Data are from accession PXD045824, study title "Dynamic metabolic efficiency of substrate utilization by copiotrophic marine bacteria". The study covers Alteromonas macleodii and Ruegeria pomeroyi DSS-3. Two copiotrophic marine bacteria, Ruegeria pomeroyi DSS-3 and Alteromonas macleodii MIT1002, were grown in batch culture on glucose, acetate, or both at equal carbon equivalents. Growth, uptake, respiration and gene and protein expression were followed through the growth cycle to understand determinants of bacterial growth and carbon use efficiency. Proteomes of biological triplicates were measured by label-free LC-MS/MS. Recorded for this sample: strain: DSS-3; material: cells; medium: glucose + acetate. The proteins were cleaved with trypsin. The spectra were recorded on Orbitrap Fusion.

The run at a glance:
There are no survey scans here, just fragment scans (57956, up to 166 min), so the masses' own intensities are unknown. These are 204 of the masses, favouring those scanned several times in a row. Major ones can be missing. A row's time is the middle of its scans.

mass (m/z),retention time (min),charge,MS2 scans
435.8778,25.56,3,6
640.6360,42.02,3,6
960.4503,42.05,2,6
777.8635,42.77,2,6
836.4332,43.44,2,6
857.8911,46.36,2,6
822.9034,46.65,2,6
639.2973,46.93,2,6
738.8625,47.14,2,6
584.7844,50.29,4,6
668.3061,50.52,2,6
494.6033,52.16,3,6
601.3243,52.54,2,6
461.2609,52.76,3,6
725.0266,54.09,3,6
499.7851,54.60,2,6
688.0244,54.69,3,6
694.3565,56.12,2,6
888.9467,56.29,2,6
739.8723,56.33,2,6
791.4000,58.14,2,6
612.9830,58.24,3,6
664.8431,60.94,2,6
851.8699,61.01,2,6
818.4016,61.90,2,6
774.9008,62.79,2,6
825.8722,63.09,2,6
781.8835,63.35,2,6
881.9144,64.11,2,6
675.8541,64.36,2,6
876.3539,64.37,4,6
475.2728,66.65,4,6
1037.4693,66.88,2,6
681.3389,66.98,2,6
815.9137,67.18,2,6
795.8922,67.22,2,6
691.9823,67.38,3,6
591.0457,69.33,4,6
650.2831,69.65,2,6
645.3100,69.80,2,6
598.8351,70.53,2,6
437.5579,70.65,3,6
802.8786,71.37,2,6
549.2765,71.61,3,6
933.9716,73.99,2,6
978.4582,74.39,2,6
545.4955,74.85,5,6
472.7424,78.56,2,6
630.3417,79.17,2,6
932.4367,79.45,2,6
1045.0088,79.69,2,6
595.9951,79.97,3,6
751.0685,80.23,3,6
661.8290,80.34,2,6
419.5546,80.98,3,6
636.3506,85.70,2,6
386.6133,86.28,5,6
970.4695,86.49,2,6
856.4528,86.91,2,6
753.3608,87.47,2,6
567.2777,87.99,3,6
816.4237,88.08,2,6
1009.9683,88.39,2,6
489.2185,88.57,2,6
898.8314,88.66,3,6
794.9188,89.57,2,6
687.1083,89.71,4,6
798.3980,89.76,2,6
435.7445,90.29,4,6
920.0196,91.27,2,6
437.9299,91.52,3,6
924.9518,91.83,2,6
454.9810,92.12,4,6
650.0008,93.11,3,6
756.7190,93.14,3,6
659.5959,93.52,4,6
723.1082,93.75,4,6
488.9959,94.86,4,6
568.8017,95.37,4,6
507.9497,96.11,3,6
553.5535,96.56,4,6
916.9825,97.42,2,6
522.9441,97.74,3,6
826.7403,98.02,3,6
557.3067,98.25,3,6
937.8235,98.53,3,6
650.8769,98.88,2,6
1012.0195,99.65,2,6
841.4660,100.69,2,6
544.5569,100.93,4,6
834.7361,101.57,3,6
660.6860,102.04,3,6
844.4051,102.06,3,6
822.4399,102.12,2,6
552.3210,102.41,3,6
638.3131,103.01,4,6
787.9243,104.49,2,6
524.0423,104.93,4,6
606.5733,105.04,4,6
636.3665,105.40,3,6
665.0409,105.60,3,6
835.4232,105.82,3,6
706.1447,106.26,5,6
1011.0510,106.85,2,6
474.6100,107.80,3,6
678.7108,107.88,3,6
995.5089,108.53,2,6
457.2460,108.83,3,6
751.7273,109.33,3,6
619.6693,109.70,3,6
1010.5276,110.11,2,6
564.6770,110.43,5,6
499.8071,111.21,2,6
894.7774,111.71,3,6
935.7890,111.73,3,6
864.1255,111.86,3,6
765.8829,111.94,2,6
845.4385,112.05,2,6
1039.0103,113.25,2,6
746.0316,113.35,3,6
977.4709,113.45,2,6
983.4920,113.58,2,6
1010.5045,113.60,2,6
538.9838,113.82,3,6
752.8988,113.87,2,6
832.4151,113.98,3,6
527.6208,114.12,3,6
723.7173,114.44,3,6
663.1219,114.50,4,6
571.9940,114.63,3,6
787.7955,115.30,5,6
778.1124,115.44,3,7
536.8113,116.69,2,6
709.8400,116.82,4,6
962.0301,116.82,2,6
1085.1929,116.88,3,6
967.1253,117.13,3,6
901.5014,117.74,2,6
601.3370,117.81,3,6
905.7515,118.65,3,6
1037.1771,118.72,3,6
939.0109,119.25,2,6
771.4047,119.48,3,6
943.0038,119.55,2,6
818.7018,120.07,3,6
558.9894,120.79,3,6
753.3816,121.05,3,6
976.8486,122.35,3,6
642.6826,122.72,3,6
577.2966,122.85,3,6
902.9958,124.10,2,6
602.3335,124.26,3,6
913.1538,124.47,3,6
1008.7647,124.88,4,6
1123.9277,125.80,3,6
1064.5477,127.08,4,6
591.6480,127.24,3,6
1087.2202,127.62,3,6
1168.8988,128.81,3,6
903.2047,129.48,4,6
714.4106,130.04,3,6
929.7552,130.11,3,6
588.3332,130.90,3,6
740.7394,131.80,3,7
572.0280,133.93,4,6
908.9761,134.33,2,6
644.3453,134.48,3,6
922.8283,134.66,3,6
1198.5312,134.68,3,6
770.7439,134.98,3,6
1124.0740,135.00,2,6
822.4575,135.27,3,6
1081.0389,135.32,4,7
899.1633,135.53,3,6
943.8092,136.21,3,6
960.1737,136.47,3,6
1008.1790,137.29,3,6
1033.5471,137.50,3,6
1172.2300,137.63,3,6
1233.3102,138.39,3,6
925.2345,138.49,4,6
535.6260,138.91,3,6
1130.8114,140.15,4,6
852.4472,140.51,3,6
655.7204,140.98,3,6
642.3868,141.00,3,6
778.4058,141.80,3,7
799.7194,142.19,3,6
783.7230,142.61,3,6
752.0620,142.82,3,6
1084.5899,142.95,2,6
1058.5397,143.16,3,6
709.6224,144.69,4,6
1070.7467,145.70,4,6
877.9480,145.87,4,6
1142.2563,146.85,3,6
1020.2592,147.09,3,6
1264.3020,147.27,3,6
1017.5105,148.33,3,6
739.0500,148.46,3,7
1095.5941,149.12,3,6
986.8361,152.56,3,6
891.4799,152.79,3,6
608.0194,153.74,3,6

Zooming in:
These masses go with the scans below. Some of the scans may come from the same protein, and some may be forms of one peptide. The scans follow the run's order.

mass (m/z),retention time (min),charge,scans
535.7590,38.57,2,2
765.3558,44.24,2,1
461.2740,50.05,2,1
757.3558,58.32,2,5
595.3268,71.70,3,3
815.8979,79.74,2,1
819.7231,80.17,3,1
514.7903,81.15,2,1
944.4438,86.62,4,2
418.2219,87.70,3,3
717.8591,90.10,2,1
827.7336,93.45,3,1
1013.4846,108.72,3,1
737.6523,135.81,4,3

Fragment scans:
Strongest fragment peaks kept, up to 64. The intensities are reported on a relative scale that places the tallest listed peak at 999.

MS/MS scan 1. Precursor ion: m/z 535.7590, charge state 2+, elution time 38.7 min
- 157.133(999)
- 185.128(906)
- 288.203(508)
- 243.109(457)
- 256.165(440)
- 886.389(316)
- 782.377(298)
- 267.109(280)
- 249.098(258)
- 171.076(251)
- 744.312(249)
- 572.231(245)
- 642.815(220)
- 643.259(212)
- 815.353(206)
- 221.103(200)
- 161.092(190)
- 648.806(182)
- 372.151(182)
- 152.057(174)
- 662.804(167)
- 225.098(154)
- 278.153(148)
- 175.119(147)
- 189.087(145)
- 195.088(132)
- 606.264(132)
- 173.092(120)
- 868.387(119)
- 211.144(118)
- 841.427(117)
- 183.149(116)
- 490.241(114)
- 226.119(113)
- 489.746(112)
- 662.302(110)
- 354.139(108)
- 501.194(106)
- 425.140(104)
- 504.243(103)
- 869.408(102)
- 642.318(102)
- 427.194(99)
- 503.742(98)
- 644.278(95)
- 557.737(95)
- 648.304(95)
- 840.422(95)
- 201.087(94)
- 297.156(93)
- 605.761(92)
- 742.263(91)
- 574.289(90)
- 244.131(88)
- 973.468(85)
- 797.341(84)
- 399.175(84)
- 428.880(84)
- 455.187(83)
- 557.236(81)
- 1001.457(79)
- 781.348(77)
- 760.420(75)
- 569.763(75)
Likeliest peptide: ALAATAAEEHS - confident, 99%
Fragment annotation: 157.133 a2, 173.092 int AT, 185.128 b2, 201.087 int AE, 225.098 y2-H2O, 226.119 int AAT-H2O, 243.109 y2, 244.131 int AAT, 249.098 int EH-H2O, 256.165 b3, 267.109 int EH, 354.139 y3-H2O, 372.151 y3, 399.175 y8-H2O 2+, 501.194 y4, 572.231 y5, 744.312 y7, 797.341 y8-H2O, 815.353 y8, 868.387 y9-H2O, 886.389 y9

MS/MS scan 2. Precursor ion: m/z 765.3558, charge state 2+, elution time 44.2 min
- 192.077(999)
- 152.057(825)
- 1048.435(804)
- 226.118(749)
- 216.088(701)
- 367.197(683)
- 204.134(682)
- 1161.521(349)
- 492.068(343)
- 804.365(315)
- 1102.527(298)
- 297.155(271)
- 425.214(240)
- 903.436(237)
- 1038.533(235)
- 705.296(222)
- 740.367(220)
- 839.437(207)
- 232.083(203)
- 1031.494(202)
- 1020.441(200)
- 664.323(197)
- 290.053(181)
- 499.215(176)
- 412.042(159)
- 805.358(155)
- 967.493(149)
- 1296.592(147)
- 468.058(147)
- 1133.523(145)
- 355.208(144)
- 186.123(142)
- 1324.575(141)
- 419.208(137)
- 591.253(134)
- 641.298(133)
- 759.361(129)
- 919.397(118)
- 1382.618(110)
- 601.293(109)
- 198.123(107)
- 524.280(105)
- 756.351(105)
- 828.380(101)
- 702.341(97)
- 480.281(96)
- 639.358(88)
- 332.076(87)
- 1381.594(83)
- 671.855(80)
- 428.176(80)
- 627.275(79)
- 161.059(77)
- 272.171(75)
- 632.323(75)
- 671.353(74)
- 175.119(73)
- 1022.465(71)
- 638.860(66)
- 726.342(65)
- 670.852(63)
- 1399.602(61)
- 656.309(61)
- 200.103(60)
Likeliest peptide: SDPQAQVVNGDM[+15.9949]PR - confident, 99%
Fragment annotation: 175.119 y1, 272.171 y2, 355.208 y3-CH4SO, 419.208 y3, 428.176 b4, 499.215 b5, 591.253 y5, 627.275 b6, 632.323 y12-CH4SO 2+, 641.298 y6-CH4SO, 664.323 y12 2+, 705.296 y6, 726.342 b7, 740.367 y7-CH4SO, 756.351 p-H2O 2+, 804.365 y7, 839.437 y8-CH4SO, 903.436 y8, 967.493 y9-CH4SO, 1031.494 y9, 1038.533 y10-CH4SO, 1102.527 y10
Probably co-isolated: RVSEETGC[+57.0215]EIYGK/2 at m/z 764.36, with 204.134 y2, 367.197 y3, 480.281 y4, 601.293 b5, 702.341 b6, 759.361 b7, 919.397 b8, 1048.435 b9, 1161.521 b10, 1324.575 b11, 1381.594 b12

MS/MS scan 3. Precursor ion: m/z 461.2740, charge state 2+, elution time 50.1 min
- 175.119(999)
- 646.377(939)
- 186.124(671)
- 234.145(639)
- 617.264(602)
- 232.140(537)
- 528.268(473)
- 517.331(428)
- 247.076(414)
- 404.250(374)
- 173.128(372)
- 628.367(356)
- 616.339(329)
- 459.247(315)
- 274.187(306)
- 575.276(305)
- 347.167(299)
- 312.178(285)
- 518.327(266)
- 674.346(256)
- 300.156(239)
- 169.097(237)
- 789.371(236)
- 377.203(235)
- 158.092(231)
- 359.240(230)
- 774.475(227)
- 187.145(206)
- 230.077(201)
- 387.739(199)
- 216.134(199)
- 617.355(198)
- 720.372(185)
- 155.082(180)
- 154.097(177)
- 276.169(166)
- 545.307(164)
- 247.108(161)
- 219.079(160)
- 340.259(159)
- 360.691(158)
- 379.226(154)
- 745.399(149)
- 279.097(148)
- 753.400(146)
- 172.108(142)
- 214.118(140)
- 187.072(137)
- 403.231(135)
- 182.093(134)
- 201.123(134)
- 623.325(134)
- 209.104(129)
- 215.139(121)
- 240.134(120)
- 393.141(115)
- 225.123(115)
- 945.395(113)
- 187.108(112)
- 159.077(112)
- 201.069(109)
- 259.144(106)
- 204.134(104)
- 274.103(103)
Likeliest peptide: FKELGLSK - confident, 99%
Fragment annotation: 216.134 y2-H2O, 234.145 y2, 259.144 b2-NH3, 276.169 b2, 300.156 int ELG, 379.226 y7-NH3 2+, 387.739 y7 2+, 404.250 y4, 517.331 y5, 628.367 y6-H2O, 646.377 y6, 774.475 y7

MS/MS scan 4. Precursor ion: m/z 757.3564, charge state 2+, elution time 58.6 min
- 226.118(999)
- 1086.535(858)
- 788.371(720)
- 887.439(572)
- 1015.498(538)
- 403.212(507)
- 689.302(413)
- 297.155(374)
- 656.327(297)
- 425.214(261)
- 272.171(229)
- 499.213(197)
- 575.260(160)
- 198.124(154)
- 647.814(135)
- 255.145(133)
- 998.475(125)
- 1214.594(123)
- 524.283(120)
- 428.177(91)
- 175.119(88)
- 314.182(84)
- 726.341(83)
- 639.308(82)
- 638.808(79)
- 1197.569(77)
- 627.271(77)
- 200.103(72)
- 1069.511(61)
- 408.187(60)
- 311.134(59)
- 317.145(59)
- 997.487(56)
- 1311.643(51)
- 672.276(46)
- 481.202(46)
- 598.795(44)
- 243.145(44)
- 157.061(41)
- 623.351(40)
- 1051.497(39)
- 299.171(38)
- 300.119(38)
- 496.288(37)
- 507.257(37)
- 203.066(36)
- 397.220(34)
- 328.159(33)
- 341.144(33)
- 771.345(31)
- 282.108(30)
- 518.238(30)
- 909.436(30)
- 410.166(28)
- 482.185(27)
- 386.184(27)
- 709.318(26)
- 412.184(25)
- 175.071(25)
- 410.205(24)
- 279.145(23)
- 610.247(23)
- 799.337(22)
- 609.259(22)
Compared with scan 2, this peptide measures about 16.00 Da lighter. Shared peaks include that scan's b4, b5, b6, b7, y1 and y2. Moved by the same mass: that scan's y3 to 403.212, y5 to 575.260, y6 to 689.302, y7 to 788.371, y8 to 887.439.
Likeliest peptide: SDPQAQVVNGDMPR - confident, 99%
Fragment annotation: 175.071 a2, 175.119 y1, 198.124 int PQ-CO, 200.103 int QA, 203.066 b2, 226.118 int PQ, 255.145 y2-NH3, 272.171 y2, 282.108 b3-H2O, 297.155 int PQA, 299.171 int AQV, 300.119 b3, 328.159 int QAQ, 341.144 int DPQ, 386.184 y3-NH3, 403.212 y3, 410.166 b4-H2O, 412.184 int DPQA, 425.214 int PQAQ, 428.177 b4, 481.202 b5-H2O, 482.185 b5-NH3, 499.213 b5, 518.238 y4, 524.283 int PQAQV, 575.260 y5, 598.795 y11-H2O 2+, 609.259 b6-H2O, 610.247 b6-NH3, 623.351 int PQAQVV, 627.271 b6, 647.814 y12-NH3 2+, 656.327 y12 2+, 672.276 y6-NH3, 689.302 y6, 709.318 b7-NH3, 726.341 b7, 771.345 y7-NH3, 788.371 y7, 887.439 y8, 997.487 y9-H2O, 998.475 y9-NH3, 1015.498 y9, 1069.511 y10-NH3, 1086.535 y10, 1197.569 y11-NH3, 1214.594 y11, 1311.643 y12

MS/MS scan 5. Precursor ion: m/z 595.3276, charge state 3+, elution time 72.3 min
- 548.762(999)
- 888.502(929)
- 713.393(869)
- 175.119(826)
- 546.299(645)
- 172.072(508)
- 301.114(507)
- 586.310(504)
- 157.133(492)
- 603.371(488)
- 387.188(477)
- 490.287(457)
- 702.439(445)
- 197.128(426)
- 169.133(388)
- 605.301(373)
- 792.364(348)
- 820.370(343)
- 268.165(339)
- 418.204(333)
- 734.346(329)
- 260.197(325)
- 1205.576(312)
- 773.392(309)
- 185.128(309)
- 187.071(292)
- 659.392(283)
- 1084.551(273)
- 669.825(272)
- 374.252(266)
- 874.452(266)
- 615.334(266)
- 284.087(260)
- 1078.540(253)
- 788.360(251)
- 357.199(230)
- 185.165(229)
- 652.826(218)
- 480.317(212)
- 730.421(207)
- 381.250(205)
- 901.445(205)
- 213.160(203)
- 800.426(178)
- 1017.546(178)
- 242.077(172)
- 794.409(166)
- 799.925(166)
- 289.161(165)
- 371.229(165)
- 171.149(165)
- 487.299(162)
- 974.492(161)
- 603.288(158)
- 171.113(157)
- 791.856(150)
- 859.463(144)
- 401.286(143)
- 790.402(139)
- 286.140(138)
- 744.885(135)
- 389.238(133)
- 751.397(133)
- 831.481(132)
Likeliest peptide: VPVALVGSSDEALGDAKR - probable, 90%
Fragment annotation: 169.133 a2, 175.119 y1, 197.128 b2, 268.165 int PVA, 286.140 int LGD, 357.199 y7-NH3 2+, 374.252 y3, 381.250 int PVAL, 480.317 b5, 546.299 y5, 603.288 y12 2+, 652.826 y13 2+, 713.393 y7-NH3, 730.421 y7, 744.885 y15 2+, 859.463 y8, 974.492 y9, 1205.576 y12

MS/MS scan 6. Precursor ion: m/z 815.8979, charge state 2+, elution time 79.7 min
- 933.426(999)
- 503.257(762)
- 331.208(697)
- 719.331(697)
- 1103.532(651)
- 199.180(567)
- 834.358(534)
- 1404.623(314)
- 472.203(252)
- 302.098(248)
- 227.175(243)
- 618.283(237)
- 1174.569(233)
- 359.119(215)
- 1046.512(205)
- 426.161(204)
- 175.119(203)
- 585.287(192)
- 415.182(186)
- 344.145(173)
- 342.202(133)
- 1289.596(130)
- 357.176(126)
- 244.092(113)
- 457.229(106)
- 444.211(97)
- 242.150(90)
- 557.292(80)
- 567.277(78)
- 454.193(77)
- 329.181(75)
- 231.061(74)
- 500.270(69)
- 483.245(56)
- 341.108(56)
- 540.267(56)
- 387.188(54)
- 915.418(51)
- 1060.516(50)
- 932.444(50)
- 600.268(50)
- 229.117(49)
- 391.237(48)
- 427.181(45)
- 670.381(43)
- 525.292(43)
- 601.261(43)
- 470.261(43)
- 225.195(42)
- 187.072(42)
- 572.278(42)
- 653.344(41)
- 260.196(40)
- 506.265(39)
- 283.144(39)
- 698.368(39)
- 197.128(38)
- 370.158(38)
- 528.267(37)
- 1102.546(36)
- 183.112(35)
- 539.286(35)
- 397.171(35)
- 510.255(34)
Likeliest peptide: no reliable match

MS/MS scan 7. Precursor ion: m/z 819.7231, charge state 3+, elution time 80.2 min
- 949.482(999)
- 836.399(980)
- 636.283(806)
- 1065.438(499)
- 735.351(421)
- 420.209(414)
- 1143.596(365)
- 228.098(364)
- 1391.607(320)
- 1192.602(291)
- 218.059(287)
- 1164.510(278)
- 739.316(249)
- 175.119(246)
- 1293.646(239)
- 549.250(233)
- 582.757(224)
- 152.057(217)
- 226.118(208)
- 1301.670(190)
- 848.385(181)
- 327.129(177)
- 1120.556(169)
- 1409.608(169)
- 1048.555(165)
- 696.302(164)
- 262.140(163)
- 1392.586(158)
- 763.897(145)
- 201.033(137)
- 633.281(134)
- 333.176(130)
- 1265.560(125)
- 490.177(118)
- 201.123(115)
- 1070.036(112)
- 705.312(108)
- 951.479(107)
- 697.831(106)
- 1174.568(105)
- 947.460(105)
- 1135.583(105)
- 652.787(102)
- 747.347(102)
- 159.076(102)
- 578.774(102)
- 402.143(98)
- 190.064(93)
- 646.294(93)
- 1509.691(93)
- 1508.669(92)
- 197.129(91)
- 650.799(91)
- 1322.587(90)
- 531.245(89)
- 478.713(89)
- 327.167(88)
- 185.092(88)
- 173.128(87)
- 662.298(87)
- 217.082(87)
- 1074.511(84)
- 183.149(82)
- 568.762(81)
Likeliest peptide: GC[+57.0215]TTYRPNDVTGSVLTVSESADK - confident, 99%
Fragment annotation: 159.076 int TG, 173.128 int VT-CO, 190.064 a2, 201.123 int VT, 217.082 int SE, 218.059 b2, 262.140 y2, 327.129 int PND, 333.176 y3, 402.143 b4-H2O, 420.209 y4, 531.245 y5-H2O, 549.250 y5, 582.757 b10 2+, 633.281 b11 2+, 636.283 y6, 652.787 b12-H2O 2+, 696.302 b13-H2O 2+, 705.312 b13 2+, 735.351 y7, 739.316 b6, 836.399 y8, 949.482 y9, 1048.555 y10, 1065.438 b9, 1070.036 y20 2+, 1120.556 y21 2+, 1135.583 y11, 1164.510 b10, 1192.602 y12, 1265.560 b11, 1293.646 y13, 1322.587 b12, 1391.607 b13-H2O, 1392.586 b13-NH3, 1409.608 b13, 1508.669 b14

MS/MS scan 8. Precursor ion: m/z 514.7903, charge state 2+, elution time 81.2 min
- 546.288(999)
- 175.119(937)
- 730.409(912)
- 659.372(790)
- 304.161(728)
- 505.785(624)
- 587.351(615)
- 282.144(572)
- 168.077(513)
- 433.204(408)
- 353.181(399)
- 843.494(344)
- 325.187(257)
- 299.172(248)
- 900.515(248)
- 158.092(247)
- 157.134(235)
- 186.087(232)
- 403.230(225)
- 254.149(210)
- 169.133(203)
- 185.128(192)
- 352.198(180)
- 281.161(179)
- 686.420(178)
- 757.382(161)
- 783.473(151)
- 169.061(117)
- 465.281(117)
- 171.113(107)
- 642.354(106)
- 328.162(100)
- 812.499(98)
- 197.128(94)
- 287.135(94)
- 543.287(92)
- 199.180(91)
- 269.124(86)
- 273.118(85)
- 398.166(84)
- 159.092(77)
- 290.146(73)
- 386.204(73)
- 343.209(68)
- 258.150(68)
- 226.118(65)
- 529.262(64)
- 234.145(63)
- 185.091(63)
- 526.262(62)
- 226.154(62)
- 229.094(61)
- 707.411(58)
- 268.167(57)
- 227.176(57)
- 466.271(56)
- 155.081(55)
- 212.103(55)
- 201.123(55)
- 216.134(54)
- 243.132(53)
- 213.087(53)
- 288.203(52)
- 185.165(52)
Likeliest peptide: QGLALLEER - confident, 99%
Fragment annotation: 157.134 int LA-CO, 158.092 a2, 168.077 b2-H2O, 169.061 b2-NH3, 171.113 int GL, 175.119 y1, 185.128 int LA, 186.087 b2, 199.180 int LL-CO, 227.176 int LL, 243.132 int LE, 281.161 b3-H2O, 282.144 b3-NH3, 287.135 y2-NH3, 299.172 b3, 304.161 y2, 352.198 b4-H2O, 353.181 b4-NH3, 433.204 y3, 465.281 b5-H2O, 505.785 p-H2O 2+, 529.262 y4-NH3, 546.288 y4, 659.372 y5, 707.411 b7-H2O, 730.409 y6, 843.494 y7, 900.515 y8
Probably co-isolated: SKNNVVDPVAIIDR/3 at m/z 513.95, with 216.134 b2, 290.146 y2, 403.230 y3, 543.287 b5, 587.351 y5, 642.354 b6, 686.420 y6, 757.382 b7, 783.473 y7

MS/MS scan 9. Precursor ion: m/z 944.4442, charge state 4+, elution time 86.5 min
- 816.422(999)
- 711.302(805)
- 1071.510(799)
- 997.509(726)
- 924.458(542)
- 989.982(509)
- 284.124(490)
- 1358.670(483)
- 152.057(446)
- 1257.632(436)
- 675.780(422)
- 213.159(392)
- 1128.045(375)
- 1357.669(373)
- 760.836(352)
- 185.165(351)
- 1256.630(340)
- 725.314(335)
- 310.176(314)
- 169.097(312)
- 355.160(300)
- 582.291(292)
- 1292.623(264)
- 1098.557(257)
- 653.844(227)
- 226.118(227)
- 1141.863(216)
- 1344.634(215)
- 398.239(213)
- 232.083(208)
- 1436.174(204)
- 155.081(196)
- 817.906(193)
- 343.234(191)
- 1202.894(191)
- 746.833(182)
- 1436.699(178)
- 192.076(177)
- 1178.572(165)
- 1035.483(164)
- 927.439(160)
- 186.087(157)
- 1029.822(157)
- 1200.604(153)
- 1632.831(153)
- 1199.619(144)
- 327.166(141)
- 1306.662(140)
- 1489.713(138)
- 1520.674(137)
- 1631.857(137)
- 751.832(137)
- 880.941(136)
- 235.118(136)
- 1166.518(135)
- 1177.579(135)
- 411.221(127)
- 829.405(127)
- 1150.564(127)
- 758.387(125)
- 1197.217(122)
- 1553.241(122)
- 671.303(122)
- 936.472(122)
Likeliest peptide: APGESASAPHGTEGGDVIYMSEPLDRPQTLEGNTYK - probable, 90%
Fragment annotation: 155.081 int PG, 169.097 b2, 226.118 b3, 235.118 int PH, 284.124 int PGE, 310.176 y2, 327.166 a4, 355.160 b4, 411.221 y3, 582.291 y5, 653.844 y11 2+, 671.303 b8, 711.302 b16 2+, 751.832 b17-H2O 2+, 760.836 b17 2+, 816.422 y14 2+, 880.941 y15 2+, 924.458 y16 2+, 989.982 y17 2+, 1035.483 y28 3+, 1071.510 y18 2+, 1128.045 y19 2+, 1150.564 y10, 1177.579 y20 2+, 1202.894 y34 3+, 1306.662 y11, 1520.674 b17, 1631.857 y14
Probably co-isolated: IVANMTGTTPAAWNDPVK/2 at m/z 943.48, with 213.159 b2, 343.234 y3, 398.239 b4, 758.387 y6, 997.509 y9, 1098.557 y10, 1256.630 y12, 1357.669 y13

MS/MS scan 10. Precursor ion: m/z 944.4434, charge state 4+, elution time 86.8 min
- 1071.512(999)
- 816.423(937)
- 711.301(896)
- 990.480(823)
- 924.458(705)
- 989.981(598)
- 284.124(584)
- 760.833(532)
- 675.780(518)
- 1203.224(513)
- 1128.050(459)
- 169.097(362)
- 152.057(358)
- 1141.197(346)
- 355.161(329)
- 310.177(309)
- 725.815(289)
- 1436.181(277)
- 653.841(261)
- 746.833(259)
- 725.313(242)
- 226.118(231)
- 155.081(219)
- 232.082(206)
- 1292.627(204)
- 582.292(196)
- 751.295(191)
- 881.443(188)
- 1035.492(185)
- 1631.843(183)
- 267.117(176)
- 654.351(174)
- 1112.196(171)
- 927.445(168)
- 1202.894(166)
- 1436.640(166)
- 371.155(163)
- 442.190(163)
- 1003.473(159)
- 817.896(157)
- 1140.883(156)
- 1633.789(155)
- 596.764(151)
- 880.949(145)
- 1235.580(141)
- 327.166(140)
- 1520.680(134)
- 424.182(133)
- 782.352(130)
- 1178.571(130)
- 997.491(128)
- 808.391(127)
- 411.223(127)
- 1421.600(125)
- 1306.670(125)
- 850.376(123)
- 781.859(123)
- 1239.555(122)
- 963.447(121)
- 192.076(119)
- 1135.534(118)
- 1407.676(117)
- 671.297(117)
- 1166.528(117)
The same precursor as scan 9 and at about the same time. Recurring here: scan 9's y14 2+, y15 2+, y16 2+, y17 2+, y18 2+, y19 2+, y28 3+ and y34 3+.
Likeliest peptide: APGESASAPHGTEGGDVIYMSEPLDRPQTLEGNTYK - probable, 90%
Fragment annotation: 155.081 int PG, 169.097 b2, 226.118 b3, 284.124 int PGE, 310.177 y2, 327.166 a4, 355.161 b4, 371.155 int PGES, 411.223 y3, 424.182 b5-H2O, 442.190 b5, 582.292 y5, 596.764 b13 2+, 653.841 y11 2+, 671.297 b8, 711.301 b16 2+, 760.833 b17 2+, 816.423 y14 2+, 880.949 y15 2+, 881.443 y15 2+ 13C, 924.458 y16 2+, 989.981 y17 2+, 990.480 y17 2+ 13C, 1035.492 y28 3+, 1071.512 y18 2+, 1128.050 y19 2+, 1140.883 y32 3+, 1202.894 y34 3+, 1203.224 y34 3+ 13C, 1306.670 y11, 1421.600 b16, 1631.843 y14

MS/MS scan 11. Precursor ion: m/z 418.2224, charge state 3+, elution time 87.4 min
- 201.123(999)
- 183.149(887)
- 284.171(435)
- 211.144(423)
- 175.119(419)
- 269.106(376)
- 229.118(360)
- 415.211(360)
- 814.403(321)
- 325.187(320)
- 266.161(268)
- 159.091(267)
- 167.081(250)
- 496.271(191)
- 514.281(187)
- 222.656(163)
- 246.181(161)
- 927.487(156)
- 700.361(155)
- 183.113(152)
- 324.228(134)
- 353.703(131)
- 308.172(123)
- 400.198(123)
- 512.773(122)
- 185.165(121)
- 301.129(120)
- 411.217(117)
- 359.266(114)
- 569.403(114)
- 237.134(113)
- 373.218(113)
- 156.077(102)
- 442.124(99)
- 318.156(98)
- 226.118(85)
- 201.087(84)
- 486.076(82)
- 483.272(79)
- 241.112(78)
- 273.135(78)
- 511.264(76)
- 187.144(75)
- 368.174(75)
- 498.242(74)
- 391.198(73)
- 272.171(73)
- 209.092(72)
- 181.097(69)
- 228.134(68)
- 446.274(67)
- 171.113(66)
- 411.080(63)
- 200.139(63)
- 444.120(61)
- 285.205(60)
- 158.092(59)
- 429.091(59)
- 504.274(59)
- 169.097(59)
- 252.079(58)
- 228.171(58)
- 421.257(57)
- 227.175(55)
Likeliest peptide: VEPLNWVMHK - confident, 99%
Fragment annotation: 159.091 immonium W, 201.123 a2, 229.118 b2, 266.161 y2-H2O, 284.171 y2, 325.187 int PLN, 368.174 int VMH, 400.198 int NWV, 415.211 y3, 496.271 y4-H2O, 511.264 int PLNW, 512.773 y8 2+, 514.281 y4, 700.361 y5, 814.403 y6, 927.487 y7

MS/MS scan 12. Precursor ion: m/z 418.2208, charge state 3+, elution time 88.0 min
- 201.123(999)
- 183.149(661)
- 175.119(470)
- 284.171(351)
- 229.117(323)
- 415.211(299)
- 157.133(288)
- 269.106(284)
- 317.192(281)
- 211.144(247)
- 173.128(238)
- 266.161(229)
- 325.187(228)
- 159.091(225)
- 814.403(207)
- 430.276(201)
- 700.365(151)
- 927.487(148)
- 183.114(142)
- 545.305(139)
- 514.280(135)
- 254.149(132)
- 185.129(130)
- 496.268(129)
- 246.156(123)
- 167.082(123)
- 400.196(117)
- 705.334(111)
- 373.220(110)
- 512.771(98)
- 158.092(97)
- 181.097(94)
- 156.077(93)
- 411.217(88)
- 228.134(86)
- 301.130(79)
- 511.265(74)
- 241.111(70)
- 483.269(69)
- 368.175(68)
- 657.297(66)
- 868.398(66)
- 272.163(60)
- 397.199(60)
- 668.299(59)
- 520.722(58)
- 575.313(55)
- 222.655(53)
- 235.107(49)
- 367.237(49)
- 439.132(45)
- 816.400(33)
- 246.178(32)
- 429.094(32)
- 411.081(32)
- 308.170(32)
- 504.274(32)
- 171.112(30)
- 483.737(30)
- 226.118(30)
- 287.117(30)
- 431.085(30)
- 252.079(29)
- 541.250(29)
The same precursor as scan 11. Shared peaks include that scan's b2, y2, y3, y4, y5, y6, y7 and y8 2+.
Likeliest peptide: VEPLNWVMHK - confident, 99%
Fragment annotation: 159.091 immonium W, 201.123 a2, 229.117 b2, 266.161 y2-H2O, 284.171 y2, 325.187 int PLN, 368.175 int VMH, 397.199 y3-H2O, 400.196 int NWV, 415.211 y3, 496.268 y4-H2O, 511.265 int PLNW, 512.771 y8 2+, 514.280 y4, 700.365 y5, 814.403 y6, 927.487 y7

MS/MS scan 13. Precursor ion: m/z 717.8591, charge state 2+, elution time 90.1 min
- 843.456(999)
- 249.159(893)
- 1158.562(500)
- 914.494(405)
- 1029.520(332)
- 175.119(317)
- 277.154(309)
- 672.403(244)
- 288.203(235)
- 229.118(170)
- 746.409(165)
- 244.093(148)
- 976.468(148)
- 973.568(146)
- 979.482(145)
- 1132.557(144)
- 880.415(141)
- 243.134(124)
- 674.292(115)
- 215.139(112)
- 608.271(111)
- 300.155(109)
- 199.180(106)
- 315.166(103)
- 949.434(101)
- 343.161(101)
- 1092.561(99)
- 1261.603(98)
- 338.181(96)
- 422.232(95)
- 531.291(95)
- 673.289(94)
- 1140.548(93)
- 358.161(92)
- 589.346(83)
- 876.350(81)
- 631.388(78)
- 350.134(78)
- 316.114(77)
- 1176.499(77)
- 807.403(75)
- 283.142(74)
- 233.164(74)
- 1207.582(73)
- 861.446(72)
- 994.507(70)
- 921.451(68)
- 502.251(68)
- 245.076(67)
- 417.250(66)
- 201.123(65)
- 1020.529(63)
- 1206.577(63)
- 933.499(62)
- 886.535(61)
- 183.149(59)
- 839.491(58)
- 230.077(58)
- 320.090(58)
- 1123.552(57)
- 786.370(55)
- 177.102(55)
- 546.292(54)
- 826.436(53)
Likeliest peptide: YLEDAPSLEELR - confident, 99%
Fragment annotation: 175.119 y1, 201.123 int SL, 215.139 int LE-CO, 243.134 int LE, 245.076 int ED, 249.159 a2, 277.154 b2, 288.203 y2, 316.114 int EDA, 358.161 int LED, 422.232 y7 2+, 546.292 y4, 746.409 y6, 826.436 y7-NH3, 843.456 y7, 914.494 y8, 1029.520 y9, 1140.548 y10-H2O, 1158.562 y10

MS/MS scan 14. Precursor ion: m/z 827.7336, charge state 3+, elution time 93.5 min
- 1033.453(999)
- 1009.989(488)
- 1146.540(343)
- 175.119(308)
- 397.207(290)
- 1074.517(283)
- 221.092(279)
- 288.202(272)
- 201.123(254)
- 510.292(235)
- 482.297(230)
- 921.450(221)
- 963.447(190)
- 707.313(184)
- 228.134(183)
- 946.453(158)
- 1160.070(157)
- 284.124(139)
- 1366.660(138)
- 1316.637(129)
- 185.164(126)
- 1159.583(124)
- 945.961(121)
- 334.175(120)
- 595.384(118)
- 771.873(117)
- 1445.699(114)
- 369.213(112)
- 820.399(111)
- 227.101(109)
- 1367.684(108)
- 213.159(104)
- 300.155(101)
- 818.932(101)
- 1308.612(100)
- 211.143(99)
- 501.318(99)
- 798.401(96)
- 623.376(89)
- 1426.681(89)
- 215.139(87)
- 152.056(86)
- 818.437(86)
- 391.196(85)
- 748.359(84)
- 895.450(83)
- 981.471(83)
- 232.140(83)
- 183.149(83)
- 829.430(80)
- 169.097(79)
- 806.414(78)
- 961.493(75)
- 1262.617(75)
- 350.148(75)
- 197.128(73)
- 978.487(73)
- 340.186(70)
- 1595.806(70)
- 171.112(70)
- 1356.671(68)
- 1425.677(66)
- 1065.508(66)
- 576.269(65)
Likeliest peptide: YGLEGATLRPDC[+57.0215]NITLMQSEGR - confident, 99%
Fragment annotation: 175.119 y1, 221.092 b2, 232.140 y2, 300.155 int GLE, 334.175 b3, 576.269 y5, 707.313 y6, 771.873 b14-H2O 2+, 820.399 y7, 895.450 y15 2+, 921.450 y8, 945.961 y16 2+, 961.493 b9, 981.471 y17 2+, 1009.989 y18 2+, 1065.508 y19-H2O 2+, 1074.517 y19 2+, 1159.583 y21 2+, 1308.612 y11
Probably co-isolated: LPEGILPC[+57.0215]C[+57.0215]DVINR/2 at m/z 828.41, with 211.143 b2, 340.186 b3, 397.207 b4, 501.318 y4, 510.292 b5, 623.376 b6, 1033.453 y8, 1146.540 y9, 1316.637 y11

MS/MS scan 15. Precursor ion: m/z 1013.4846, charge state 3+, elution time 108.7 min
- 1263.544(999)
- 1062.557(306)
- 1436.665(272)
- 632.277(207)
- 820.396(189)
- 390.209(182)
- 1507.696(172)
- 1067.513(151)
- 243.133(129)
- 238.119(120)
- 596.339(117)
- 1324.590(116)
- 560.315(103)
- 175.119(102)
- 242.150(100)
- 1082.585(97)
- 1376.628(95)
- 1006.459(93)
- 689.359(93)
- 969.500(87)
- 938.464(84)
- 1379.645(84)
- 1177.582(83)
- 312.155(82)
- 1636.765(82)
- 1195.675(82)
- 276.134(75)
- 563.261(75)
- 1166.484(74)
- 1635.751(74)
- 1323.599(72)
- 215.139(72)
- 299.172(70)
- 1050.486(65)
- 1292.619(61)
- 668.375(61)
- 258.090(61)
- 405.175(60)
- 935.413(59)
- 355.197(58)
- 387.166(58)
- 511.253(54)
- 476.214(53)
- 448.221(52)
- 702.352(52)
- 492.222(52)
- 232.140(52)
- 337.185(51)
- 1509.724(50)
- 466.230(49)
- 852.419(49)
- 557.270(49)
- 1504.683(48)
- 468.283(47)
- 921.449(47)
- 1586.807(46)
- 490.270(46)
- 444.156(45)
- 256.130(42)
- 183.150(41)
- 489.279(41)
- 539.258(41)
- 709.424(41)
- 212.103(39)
Likeliest peptide: NALGSNPNAVEPGTVLQIPC[+57.0215]ADGSIAGMER - probable, 90%
Fragment annotation: 175.119 y1, 238.119 int PGT-H2O, 242.150 int ALG, 256.130 int PGT, 299.172 b3, 355.197 int PGTV, 444.156 int PC[+57.0215]AD, 468.283 int PGTVL, 492.222 y4, 511.253 int PNAVE, 539.258 b6-H2O, 557.270 b6, 563.261 y5, 596.339 int PGTVLQ, 632.277 y12 2+, 820.396 y8, 921.449 b10-NH3, 935.413 y9, 938.464 b10, 1006.459 y10, 1050.486 b11-NH3, 1067.513 b11, 1166.484 y11, 1263.544 y12, 1376.628 y13, 1504.683 y14

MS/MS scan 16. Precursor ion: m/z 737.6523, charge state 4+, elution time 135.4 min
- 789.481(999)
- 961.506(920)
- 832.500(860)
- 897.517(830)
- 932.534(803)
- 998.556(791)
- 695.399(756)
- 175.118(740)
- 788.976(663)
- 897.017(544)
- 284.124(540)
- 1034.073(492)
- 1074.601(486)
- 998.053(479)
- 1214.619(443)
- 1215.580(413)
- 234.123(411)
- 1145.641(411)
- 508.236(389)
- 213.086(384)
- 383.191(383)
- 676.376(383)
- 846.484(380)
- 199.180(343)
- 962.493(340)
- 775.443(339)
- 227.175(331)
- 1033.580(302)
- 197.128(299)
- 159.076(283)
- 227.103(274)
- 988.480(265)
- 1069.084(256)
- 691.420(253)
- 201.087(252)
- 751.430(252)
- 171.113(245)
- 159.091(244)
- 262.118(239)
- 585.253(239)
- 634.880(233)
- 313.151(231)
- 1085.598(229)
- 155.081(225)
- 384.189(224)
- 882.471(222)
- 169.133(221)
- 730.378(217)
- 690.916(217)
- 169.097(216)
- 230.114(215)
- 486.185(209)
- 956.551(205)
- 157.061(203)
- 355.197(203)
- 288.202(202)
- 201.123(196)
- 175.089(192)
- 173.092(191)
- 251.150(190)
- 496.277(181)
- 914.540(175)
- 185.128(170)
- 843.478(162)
Likeliest peptide: SDPDAVLLAAMAESPVLIERPLAIKGDR - probable, 90%
Fragment annotation: 159.091 y4 3+, 175.118 y1, 284.124 int PDA, 383.191 int PDAV, 486.185 b5, 496.277 int PDAVL, 585.253 b6, 690.916 y12 2+, 691.420 y12 2+ 13C, 788.976 y14 2+, 789.481 y14 2+ 13C, 832.500 y15 2+, 882.471 b9, 897.017 y16 2+, 897.517 y16 2+ 13C, 932.534 y17 2+, 998.053 y18 2+, 998.556 y18 2+ 13C, 1033.580 y19 2+, 1034.073 y19 2+ 13C, 1069.084 y20 2+

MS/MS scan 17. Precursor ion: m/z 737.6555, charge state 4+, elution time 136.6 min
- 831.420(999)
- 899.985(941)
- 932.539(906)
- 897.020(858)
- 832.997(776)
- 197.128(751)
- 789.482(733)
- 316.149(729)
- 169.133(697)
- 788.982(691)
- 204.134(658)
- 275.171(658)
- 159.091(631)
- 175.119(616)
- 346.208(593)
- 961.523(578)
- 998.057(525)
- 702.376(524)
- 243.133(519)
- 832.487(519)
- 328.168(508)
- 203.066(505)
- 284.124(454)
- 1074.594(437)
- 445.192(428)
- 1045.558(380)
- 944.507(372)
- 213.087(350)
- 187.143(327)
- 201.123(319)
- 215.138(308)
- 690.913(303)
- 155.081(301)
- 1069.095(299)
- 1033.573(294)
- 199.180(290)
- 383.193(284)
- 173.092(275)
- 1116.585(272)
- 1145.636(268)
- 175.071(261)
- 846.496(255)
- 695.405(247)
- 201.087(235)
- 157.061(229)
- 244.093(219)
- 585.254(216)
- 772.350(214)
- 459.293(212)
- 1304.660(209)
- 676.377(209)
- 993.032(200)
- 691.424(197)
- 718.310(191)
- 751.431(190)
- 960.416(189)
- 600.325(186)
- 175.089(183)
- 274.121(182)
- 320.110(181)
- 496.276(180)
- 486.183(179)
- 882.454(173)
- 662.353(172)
The same precursor as scan 16. Shared peaks include scan 16's y12 2+, y14 2+, y15 2+, y16 2+, y17 2+, y18 2+, y19 2+ and y20 2+.
Likeliest peptide: SDPDAVLLAAMAESPVLIERPLAIKGDR - probable, 90%
Fragment annotation: 159.091 y4 3+, 175.071 a2, 175.119 y1, 203.066 b2, 274.121 int AAM, 284.124 int PDA, 383.193 int PDAV, 486.183 b5, 496.276 int PDAVL, 585.254 b6, 690.913 y12 2+, 788.982 y14 2+, 789.482 y14 2+ 13C, 832.487 y15 2+, 882.454 b9, 897.020 y16 2+, 932.539 y17 2+, 998.057 y18 2+, 1033.573 y19 2+, 1069.095 y20 2+
Probably co-isolated: SDLEPVMMGMATIEDQIAAGK/3 at m/z 736.35, with 204.134 y2, 275.171 y3, 316.149 b3, 346.208 y4, 445.192 b4, 459.293 y5, 702.376 y7, 772.350 b7, 831.420 y8, 944.507 y9, 960.416 b9, 1045.558 y10, 1116.585 y11

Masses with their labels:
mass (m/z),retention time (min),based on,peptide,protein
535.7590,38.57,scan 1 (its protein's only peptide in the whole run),ALAATAAEEHS,Voltage-gated chloride channel family protein (Q5LU50) (rests on one peptide)
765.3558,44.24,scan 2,SDPQAQVVNGDM[+15.9949]PR,Vitamin B12-dependent ribonucleotide reductase (Q5LNK9)
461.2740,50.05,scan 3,FKELGLSK,arsC-1
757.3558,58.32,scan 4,SDPQAQVVNGDMPR,Vitamin B12-dependent ribonucleotide reductase (Q5LNK9)
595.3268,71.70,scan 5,VPVALVGSSDEALGDAKR,"Glycosyl transferase, WecB/TagA/CpsF family (Q5LV51)"
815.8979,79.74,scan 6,unknown,-
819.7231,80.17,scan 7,GC[+57.0215]TTYRPNDVTGSVLTVSESADK,Vitamin B12-dependent ribonucleotide reductase (Q5LNK9)
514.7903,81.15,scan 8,QGLALLEER,arsC-1
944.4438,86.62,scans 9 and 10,APGESASAPHGTEGGDVIYMSEPLDRPQTLEGNTYK,Vitamin B12-dependent ribonucleotide reductase (Q5LNK9)
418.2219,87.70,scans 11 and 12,VEPLNWVMHK,LysM domain protein (Q5LUJ3)
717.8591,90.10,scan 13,YLEDAPSLEELR,arsC-1
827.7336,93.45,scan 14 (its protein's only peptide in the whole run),YGLEGATLRPDC[+57.0215]NITLMQSEGR,Metallo-beta-lactamase family protein (Q5LVB4) (rests on one peptide)
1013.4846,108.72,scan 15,NALGSNPNAVEPGTVLQIPC[+57.0215]ADGSIAGMER,LysM domain protein (Q5LUJ3)
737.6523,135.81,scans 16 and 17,SDPDAVLLAAMAESPVLIERPLAIKGDR,arsC-1

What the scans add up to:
- Scans 2, 4, 7, 9 and 10: 3 peptides of Vitamin B12-dependent ribonucleotide reductase (SPO3194, Q5LNK9). These scans cover residues 547-605 and 717-730 of its 760 residues.
- Scans 3, 8, 13, 16 and 17: 4 peptides of Arsenate reductase (arsC-1, Q5LPE0). These scans cover residues 15-23, 32-43 and 64-99 of its 114 residues.
- Scans 11, 12 and 15: 2 peptides of LysM domain protein (SPO1061, Q5LUJ3). These scans cover residues 64-93 and 316-325 of its 366 residues.